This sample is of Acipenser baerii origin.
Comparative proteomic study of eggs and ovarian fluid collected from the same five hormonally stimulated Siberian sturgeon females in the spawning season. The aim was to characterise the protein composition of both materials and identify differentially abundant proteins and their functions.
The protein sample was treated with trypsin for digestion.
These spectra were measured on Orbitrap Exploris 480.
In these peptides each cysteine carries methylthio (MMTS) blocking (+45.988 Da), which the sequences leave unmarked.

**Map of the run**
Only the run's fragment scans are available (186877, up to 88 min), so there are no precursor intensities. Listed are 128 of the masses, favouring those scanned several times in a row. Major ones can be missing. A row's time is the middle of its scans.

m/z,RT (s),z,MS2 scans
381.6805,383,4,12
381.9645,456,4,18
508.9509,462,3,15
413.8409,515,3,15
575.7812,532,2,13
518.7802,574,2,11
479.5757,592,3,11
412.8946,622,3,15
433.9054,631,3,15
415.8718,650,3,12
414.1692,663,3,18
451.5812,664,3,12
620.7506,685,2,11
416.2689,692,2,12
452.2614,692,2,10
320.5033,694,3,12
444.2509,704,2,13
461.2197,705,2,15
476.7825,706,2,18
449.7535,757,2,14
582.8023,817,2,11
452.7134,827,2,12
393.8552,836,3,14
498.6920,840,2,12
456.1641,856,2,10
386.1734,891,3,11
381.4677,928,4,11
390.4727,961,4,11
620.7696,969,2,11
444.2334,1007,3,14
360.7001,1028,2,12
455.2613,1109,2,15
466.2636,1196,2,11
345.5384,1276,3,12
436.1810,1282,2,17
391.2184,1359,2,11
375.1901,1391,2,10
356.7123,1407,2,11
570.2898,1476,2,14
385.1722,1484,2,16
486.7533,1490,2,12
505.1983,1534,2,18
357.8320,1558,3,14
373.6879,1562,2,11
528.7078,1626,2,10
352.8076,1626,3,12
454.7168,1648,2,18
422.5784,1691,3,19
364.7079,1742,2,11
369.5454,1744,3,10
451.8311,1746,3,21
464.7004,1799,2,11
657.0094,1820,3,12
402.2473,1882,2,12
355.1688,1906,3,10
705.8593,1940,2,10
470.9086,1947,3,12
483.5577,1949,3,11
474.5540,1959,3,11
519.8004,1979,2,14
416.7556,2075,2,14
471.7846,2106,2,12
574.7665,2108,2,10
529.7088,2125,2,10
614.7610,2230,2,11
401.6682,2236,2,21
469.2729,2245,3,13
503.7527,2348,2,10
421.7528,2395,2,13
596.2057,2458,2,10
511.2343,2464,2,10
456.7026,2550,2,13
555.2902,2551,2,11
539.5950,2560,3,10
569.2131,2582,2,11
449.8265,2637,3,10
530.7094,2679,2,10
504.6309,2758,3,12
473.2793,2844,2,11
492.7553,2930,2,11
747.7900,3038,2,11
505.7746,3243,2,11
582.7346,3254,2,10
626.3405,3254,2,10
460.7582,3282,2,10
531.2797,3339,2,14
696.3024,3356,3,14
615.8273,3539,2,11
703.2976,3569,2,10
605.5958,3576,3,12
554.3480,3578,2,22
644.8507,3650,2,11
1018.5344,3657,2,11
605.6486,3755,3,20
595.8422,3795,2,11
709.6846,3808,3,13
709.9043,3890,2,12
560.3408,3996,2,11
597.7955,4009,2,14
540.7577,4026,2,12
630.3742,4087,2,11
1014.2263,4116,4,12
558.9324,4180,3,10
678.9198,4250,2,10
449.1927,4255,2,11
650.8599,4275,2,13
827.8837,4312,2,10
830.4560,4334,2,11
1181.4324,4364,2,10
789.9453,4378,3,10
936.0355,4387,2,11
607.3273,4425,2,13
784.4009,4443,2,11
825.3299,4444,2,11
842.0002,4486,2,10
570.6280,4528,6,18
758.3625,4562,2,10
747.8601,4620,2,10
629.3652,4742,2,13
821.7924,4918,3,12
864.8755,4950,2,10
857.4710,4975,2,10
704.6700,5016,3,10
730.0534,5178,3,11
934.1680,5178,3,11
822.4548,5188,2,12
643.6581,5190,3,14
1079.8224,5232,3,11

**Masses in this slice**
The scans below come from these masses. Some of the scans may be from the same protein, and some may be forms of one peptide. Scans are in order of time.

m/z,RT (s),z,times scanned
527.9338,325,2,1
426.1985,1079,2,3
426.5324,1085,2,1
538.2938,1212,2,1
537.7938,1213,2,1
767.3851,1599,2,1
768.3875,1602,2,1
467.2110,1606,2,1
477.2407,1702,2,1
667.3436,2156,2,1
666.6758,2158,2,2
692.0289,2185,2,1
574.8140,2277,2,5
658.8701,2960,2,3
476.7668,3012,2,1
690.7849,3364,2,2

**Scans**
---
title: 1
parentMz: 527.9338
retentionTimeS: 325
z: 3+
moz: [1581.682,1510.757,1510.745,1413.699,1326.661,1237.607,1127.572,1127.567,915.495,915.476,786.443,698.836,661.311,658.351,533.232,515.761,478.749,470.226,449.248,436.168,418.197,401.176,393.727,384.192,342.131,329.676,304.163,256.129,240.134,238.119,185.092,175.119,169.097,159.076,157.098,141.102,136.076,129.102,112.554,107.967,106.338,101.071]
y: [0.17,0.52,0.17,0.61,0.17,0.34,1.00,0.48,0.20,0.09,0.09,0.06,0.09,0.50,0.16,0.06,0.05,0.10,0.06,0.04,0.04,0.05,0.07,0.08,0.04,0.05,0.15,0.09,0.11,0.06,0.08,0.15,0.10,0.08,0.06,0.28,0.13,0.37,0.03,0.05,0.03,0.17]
Likeliest peptide: APSAQPDEKPKEER, very high, 99%
Source protein: Adenylate kinase 2, mitochondrial (AK2, A0AAD8CUP3, Acipenser oxyrinchus)
Labelled peaks: 101.071 (immonium Q); 141.102 (a2); 157.098 (PS-28 internal); 159.076 (SA internal); 169.097 (b2); 175.119 (y1); 185.092 (PS internal); 238.119 (b3-18); 256.129 (b3); 304.163 (y2); 329.676 (y5^2+); 342.131 (PDE internal); 393.727 (y6^2+); 449.248 (y7-18^2+); 470.226 (PDEK internal); 515.761 (y8^2+); 658.351 (y5); 698.836 (y12-17^2+); 786.443 (y6); 915.495 (y7); 1127.572 (y9); 1237.607 (y10-18); 1326.661 (y11); 1413.699 (y12); 1510.745 (y13)

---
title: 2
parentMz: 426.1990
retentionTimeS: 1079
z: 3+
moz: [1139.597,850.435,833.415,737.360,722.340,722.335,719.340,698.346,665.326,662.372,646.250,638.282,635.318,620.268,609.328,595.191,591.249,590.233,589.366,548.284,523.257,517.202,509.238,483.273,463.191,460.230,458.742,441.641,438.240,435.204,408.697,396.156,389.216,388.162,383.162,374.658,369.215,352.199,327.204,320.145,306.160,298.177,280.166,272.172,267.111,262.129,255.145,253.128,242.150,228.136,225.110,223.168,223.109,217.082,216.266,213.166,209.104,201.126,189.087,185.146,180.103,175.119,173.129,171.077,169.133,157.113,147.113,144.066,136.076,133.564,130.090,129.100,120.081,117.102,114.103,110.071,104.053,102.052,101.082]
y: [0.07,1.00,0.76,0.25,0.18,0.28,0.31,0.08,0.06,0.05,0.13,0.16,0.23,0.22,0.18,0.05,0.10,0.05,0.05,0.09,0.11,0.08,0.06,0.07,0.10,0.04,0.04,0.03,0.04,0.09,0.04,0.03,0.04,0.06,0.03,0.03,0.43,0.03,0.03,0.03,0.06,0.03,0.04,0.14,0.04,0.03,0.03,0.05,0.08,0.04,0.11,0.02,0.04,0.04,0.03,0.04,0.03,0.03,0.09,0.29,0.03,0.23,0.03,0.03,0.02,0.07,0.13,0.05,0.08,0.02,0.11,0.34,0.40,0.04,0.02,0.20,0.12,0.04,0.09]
Likeliest peptide: SYHEEFNPPR as its M+1 isotope, moderate, 80%
Source protein: Adenylate kinase 2, mitochondrial (AK2, A0AAD8CUP3, Acipenser oxyrinchus), if the peptide is right
Labelled peaks: 110.071 (immonium H); 120.081 (immonium F); 136.076 (immonium Y); 175.119 (y1); 223.109 (a2); 255.145 (y2-17); 272.172 (y2); 352.199 (y3-17); 388.162 (b3); 483.273 (y4); 517.202 (b4); 646.250 (b5)

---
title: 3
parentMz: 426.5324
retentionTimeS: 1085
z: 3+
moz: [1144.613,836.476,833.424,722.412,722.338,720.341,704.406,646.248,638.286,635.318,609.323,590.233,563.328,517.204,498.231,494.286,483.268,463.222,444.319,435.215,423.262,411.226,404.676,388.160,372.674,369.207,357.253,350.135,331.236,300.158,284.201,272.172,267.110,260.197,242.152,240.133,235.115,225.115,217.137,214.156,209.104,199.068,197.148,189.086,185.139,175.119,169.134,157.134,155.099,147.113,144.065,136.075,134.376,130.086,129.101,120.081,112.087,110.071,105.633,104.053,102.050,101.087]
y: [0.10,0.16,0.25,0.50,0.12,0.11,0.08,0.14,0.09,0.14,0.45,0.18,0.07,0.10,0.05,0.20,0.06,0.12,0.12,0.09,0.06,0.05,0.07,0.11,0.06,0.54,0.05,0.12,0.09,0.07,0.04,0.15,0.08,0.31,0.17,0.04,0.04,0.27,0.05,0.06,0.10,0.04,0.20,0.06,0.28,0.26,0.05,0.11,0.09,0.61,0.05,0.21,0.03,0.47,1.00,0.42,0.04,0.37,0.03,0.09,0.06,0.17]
Likeliest peptide: SYHEEFNPPR as its M+2 isotope, moderate, 80%
Source protein: Adenylate kinase 2, mitochondrial (AK2, A0AAD8CUP3, Acipenser oxyrinchus), if the peptide is right
Labelled peaks: 110.071 (immonium H); 112.087 (immonium R-17); 120.081 (immonium F); 136.075 (immonium Y); 175.119 (y1); 272.172 (y2); 388.160 (b3); 483.268 (y4); 517.204 (b4); 646.248 (b5)

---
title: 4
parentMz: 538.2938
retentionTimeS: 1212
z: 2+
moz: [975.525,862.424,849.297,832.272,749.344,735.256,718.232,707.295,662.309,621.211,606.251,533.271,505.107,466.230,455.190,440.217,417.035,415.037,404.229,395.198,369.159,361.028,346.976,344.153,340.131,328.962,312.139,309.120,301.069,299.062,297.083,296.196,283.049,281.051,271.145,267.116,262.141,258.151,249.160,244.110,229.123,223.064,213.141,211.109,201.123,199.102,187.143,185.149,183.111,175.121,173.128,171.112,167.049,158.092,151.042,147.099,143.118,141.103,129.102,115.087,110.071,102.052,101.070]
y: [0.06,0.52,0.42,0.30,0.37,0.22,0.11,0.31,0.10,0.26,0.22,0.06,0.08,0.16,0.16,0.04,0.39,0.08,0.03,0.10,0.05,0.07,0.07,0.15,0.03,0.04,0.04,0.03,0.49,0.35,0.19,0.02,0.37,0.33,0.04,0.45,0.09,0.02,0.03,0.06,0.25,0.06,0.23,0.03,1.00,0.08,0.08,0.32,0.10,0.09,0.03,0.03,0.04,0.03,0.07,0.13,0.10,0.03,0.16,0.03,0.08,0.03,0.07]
Likeliest peptide: VLLSEETQR as its M+1 isotope, high, 90%
Source protein: KRR1 small subunit processome component homolog (EOD39_9824, A0A662YUK5, Acipenser ruthenus)
Labelled peaks: 101.070 (immonium Q); 158.092 (y1-17); 175.121 (y1); 404.229 (y3); 533.271 (y4); 662.309 (y5); 749.344 (y6); 862.424 (y7); 975.525 (y8)

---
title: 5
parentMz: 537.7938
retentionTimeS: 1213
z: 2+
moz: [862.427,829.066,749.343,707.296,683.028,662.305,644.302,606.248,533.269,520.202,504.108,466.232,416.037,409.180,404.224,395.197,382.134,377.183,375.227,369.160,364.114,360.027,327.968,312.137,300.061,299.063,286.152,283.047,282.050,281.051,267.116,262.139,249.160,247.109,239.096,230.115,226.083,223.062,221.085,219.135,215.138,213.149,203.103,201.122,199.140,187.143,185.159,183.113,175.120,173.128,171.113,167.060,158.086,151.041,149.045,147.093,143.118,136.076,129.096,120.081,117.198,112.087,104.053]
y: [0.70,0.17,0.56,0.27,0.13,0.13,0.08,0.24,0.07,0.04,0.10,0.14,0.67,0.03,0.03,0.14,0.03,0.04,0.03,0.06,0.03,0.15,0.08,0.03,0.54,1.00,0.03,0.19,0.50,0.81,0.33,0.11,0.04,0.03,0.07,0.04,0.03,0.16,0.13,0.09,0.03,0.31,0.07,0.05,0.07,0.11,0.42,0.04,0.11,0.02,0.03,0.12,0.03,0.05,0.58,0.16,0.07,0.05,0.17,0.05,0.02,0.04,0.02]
Likeliest peptide: VLLSEETQR, very high, 99%
Source protein: KRR1 small subunit processome component homolog (EOD39_9824, A0A662YUK5, Acipenser ruthenus)
Labelled peaks: 112.087 (immonium R-17); 175.120 (y1); 286.152 (y2-17); 404.224 (y3); 533.269 (y4); 644.302 (y5-18); 662.305 (y5); 749.343 (y6); 862.427 (y7)

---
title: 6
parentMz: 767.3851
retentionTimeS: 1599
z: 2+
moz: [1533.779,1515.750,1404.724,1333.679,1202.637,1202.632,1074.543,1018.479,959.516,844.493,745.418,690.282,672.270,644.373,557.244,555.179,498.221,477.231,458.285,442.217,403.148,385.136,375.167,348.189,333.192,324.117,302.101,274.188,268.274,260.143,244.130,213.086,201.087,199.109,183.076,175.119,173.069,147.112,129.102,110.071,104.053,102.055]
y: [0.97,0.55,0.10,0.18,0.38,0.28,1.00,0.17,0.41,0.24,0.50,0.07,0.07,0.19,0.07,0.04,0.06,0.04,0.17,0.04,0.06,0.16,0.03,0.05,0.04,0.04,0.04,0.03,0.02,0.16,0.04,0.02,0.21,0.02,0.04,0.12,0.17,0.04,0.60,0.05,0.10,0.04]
Likeliest peptide: EAMKDDVTGEALVR, very high, 99%
Source protein: Adenylate kinase 2, mitochondrial (AK2, A0AAD8CUP3, Acipenser oxyrinchus)
Labelled peaks: 102.055 (a1); 104.053 (immonium M); 175.119 (y1); 183.076 (b2-18); 201.087 (b2); 244.130 (KD internal); 260.143 (MK internal); 274.188 (y2); 375.167 (MKD internal); 557.244 (b5-18); 644.373 (y6); 672.270 (b6-18); 690.282 (b6); 745.418 (y7); 844.493 (y8); 959.516 (y9); 1074.543 (y10); 1202.637 (y11); 1333.679 (y12); 1404.724 (y13)

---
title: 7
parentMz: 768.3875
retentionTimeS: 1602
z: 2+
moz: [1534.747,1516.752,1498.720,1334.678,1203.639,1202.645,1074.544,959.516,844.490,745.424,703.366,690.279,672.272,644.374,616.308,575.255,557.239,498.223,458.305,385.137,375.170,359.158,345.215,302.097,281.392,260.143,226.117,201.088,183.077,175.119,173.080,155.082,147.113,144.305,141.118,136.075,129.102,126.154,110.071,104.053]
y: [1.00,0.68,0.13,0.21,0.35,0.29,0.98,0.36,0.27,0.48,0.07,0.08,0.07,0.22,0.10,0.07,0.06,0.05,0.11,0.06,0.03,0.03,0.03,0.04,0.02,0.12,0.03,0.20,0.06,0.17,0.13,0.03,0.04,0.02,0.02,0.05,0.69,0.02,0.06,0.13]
Likeliest peptide: EAMKDDVTGEALVR as its M+2 isotope, very high, 99%
Source protein: Adenylate kinase 2, mitochondrial (AK2, A0AAD8CUP3, Acipenser oxyrinchus)
Labelled peaks: 104.053 (immonium M); 175.119 (y1); 183.077 (b2-18); 201.088 (b2); 260.143 (MK internal); 359.158 (KDD internal); 375.170 (MKD internal); 458.305 (y4); 557.239 (b5-18); 575.255 (b5); 644.374 (y6); 672.272 (b6-18); 690.279 (b6); 745.424 (y7); 844.490 (y8); 959.516 (y9); 1074.544 (y10); 1202.645 (y11); 1203.639 (y11 isotope)

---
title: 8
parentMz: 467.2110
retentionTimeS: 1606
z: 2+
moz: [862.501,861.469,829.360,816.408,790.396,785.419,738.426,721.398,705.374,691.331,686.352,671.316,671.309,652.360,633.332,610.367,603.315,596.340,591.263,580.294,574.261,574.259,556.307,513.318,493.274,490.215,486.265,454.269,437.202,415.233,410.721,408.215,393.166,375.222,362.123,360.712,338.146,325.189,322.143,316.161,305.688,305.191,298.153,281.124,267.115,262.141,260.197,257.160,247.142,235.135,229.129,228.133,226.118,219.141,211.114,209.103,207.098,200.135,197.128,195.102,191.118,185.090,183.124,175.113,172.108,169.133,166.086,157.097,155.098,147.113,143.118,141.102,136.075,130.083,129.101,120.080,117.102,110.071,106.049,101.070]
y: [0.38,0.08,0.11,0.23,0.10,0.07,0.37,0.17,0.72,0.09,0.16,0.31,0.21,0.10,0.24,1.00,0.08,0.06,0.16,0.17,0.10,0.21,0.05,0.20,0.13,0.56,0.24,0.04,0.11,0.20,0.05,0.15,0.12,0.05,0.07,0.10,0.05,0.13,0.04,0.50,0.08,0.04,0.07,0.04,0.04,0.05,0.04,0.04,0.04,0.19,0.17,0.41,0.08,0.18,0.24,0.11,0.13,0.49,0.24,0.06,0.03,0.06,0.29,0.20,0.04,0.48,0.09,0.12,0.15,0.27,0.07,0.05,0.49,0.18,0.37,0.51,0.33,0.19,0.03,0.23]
Likeliest peptide: NLDTPPCK, moderate, 80%
Source protein: Adenylate kinase 2, mitochondrial (AK2, A0AAD8CUP3, Acipenser oxyrinchus), if the peptide is right
Labelled peaks: 129.101 (y1-18); 147.113 (y1); 228.133 (b2); 393.166 (y3); 490.215 (y4); 591.263 (y5)

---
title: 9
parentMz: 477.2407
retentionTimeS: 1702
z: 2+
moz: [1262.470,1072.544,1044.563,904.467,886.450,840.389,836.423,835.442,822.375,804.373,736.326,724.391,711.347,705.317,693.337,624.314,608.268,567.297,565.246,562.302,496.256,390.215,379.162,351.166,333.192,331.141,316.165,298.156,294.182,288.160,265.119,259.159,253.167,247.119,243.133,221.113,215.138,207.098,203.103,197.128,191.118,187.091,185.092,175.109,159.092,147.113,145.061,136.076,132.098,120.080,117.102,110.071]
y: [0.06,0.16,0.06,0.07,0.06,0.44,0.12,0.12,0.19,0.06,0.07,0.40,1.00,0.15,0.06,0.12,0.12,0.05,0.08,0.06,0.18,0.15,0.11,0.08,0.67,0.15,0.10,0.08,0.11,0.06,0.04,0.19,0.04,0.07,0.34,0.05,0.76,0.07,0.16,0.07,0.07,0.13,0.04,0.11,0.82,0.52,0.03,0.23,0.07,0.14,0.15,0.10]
Likeliest peptide: LESGAYWK, very high, 99%
Source protein: Cytosolic iron-sulfur assembly component 2B (CDH1, A0AAD8D3S6, Acipenser oxyrinchus)
Labelled peaks: 136.076 (immonium Y); 145.061 (SG internal); 147.113 (y1); 159.092 (immonium W); 215.138 (a2); 243.133 (b2); 316.165 (y2-17); 333.192 (y2); 379.162 (SGAY internal); 496.256 (y3); 567.297 (y4); 624.314 (y5); 693.337 (y6-18); 711.347 (y6); 822.375 (y7-18); 840.389 (y7)

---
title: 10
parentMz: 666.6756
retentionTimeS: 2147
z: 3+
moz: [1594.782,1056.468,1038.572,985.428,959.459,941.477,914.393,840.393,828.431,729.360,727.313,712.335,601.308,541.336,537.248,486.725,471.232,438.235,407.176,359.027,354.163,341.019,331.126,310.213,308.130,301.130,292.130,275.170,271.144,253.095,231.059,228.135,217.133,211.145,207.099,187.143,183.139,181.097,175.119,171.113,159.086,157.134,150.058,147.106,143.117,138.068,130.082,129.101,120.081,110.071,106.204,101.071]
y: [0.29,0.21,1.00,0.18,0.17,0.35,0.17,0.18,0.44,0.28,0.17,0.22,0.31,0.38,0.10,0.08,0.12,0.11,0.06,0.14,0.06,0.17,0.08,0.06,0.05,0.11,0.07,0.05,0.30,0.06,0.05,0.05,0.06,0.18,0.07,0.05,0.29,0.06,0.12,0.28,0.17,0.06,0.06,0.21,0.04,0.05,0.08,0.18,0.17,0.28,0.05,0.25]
Likeliest peptide: LGAYHSQTTPLVQYYQK as its M+1 isotope, high, 90%
Source protein: Adenylate kinase 2, mitochondrial (AK2, A0AAD8CUP3, Acipenser oxyrinchus)
Labelled peaks: 101.071 (immonium Q); 110.071 (immonium H); 129.101 (y1-18); 143.117 (a2); 171.113 (b2); 275.170 (y2); 292.130 (GAY internal); 310.213 (PLV internal); 438.235 (y3); 471.232 (b9-18^2+); 601.308 (y4); 712.335 (y5-17); 729.360 (y5); 828.431 (y6); 840.393 (b8-18); 959.459 (b9); 1038.572 (y8)

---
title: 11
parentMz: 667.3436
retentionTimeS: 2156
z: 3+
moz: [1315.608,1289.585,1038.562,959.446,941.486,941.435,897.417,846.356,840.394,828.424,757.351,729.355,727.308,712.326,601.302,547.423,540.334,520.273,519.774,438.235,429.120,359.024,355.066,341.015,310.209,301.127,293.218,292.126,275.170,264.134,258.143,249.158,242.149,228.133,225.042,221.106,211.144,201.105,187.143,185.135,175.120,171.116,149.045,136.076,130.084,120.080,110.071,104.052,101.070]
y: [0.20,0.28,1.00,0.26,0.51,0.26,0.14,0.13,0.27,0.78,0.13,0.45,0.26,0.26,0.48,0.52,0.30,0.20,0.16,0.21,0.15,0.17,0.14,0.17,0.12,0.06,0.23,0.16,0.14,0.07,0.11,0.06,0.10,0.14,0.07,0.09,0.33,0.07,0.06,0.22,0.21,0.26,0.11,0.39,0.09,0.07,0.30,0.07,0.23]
Likeliest peptide: LGAYHSQTTPLVQYYQK as its M+3 isotope, very high, 99%
Source protein: Adenylate kinase 2, mitochondrial (AK2, A0AAD8CUP3, Acipenser oxyrinchus)
Labelled peaks: 101.070 (immonium Q); 110.071 (immonium H); 130.084 (y1-17); 136.076 (immonium Y); 171.116 (b2); 211.144 (PL internal); 228.133 (VQ internal); 242.149 (b3); 258.143 (y2-17); 264.134 (QY-28 internal); 275.170 (y2); 292.126 (QY internal); 301.127 (YH internal); 310.209 (PLV internal); 438.235 (y3); 601.302 (y4); 712.326 (y5-17); 729.355 (y5); 757.351 (b7); 828.424 (y6); 840.394 (b8-18); 941.435 (b9-18); 959.446 (b9); 1038.562 (y8)

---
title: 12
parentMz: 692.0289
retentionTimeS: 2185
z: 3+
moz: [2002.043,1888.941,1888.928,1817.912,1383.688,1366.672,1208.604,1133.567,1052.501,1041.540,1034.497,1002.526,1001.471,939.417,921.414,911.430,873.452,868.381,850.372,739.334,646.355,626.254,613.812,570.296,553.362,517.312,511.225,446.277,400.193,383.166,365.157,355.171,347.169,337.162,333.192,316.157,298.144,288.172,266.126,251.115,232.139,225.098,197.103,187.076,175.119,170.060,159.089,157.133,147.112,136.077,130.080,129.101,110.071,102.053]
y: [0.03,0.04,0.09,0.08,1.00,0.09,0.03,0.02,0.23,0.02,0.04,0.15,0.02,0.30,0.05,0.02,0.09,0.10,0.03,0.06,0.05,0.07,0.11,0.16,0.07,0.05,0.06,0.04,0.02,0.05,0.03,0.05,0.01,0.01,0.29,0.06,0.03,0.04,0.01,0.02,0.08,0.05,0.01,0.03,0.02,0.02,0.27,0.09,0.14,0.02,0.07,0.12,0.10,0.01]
Likeliest peptide: none found
Seems to contain ions of: SASHQNIEAIWK (2+, m/z 692.36): 147.112 (y1); 333.192 (y2); 383.166 (b4); 446.277 (y3); 511.225 (b5); 517.312 (y4); 646.355 (y5)

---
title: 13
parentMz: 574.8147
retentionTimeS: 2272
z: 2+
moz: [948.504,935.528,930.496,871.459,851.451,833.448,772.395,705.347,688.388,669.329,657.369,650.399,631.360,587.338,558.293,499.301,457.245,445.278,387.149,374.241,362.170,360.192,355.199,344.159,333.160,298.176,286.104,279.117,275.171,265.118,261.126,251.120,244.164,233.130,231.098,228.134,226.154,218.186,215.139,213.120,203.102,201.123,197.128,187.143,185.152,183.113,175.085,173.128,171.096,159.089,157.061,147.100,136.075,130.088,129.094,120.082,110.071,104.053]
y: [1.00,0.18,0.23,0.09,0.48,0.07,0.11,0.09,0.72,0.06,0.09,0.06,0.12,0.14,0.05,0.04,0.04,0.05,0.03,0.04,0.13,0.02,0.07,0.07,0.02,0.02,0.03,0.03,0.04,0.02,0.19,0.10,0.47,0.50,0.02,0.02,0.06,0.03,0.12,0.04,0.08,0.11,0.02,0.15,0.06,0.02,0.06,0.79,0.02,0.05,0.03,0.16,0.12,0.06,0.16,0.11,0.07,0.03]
Likeliest peptide: no reliable match

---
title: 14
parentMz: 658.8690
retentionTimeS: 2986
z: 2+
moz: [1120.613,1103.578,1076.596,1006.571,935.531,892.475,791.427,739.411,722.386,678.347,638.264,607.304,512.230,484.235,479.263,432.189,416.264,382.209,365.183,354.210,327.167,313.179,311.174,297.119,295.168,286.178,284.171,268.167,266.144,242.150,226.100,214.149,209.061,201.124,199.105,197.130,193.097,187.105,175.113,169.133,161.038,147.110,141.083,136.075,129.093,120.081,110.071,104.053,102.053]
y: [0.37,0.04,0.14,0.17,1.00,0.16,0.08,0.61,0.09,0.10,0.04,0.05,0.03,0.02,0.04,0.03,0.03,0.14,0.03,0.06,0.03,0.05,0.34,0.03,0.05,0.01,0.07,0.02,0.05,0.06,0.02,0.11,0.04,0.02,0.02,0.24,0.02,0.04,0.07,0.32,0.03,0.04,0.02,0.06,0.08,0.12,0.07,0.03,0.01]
Likeliest peptide: not identified

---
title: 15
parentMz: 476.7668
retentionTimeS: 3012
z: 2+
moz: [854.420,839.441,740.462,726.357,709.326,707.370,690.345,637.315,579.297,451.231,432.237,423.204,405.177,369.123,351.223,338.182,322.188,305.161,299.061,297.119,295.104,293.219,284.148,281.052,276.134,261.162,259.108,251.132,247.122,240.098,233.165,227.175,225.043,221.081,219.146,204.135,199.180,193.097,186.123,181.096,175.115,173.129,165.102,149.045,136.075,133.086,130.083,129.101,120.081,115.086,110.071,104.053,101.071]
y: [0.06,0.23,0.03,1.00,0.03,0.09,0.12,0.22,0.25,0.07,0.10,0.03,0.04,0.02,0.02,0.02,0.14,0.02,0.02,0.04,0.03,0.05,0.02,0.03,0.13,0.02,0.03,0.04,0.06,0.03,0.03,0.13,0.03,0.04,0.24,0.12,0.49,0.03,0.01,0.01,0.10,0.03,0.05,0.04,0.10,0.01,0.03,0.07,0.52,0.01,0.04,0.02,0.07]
Likeliest peptide: IIFQEFR, very high, 98%
Source protein: Myosin-10 (EOD39_0009, A0A444UQ88, Acipenser ruthenus)
Labelled peaks: 101.071 (immonium Q); 120.081 (immonium F); 199.180 (a2); 227.175 (b2); 233.165 (IF-28 internal); 261.162 (IF internal); 276.134 (FQ internal); 305.161 (y2-17); 322.188 (y2); 405.177 (FQE internal); 451.231 (y3); 709.326 (y5-17); 726.357 (y5); 839.441 (y6)

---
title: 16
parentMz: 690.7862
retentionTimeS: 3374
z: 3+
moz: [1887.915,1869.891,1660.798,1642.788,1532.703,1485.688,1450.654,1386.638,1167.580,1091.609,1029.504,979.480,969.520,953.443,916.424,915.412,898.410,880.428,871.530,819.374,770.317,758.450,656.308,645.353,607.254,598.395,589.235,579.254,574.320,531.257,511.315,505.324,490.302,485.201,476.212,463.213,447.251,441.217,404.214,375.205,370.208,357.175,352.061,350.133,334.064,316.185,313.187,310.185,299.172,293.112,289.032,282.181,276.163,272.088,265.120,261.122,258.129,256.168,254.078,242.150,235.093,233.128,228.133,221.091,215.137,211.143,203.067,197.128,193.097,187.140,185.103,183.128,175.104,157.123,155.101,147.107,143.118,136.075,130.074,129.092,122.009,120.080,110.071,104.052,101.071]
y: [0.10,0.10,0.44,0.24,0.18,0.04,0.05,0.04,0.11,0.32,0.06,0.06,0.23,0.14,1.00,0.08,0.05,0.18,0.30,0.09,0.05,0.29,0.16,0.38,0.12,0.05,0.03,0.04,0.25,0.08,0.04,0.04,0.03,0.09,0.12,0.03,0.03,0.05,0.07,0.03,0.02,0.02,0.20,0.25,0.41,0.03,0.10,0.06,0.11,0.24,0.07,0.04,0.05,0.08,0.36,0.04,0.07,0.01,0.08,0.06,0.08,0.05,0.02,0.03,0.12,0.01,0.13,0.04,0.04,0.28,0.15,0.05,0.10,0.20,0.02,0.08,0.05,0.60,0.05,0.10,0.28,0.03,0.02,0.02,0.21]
Likeliest peptide: no confident match

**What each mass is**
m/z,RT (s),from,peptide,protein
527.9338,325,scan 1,APSAQPDEKPKEER,AK2
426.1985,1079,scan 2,SYHEEFNPPR as its M+1 isotope (uncertain),"AK2, if the peptide is right"
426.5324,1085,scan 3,SYHEEFNPPR as its M+2 isotope (uncertain),"AK2, if the peptide is right"
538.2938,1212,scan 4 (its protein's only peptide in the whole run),VLLSEETQR as its M+1 isotope,KRR1 small subunit processome component homolog (A0A662YUK5) (rests on one peptide)
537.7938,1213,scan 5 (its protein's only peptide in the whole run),VLLSEETQR,KRR1 small subunit processome component homolog (A0A662YUK5) (rests on one peptide)
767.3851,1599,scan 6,EAMKDDVTGEALVR,AK2
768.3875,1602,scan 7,EAMKDDVTGEALVR as its M+2 isotope,AK2
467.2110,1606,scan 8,NLDTPPCK (uncertain),"AK2, if the peptide is right"
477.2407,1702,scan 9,LESGAYWK,CDH1
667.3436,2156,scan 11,LGAYHSQTTPLVQYYQK as its M+3 isotope,AK2
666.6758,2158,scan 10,LGAYHSQTTPLVQYYQK as its M+1 isotope,AK2
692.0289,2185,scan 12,unknown,-
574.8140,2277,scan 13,unknown,-
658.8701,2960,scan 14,unknown,-
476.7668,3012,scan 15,IIFQEFR,Myosin-10 (A0A444UQ88)
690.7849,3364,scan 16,unknown,-

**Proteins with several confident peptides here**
- Scans 1, 6, 7, 10 and 11: 3 peptides of Adenylate kinase 2, mitochondrial (AK2, A0AAD8CUP3, Acipenser oxyrinchus). These scans cover residues 2-15, 160-173 and 186-202 of its 232 residues. Scans 2, 3 and 8 may belong here too.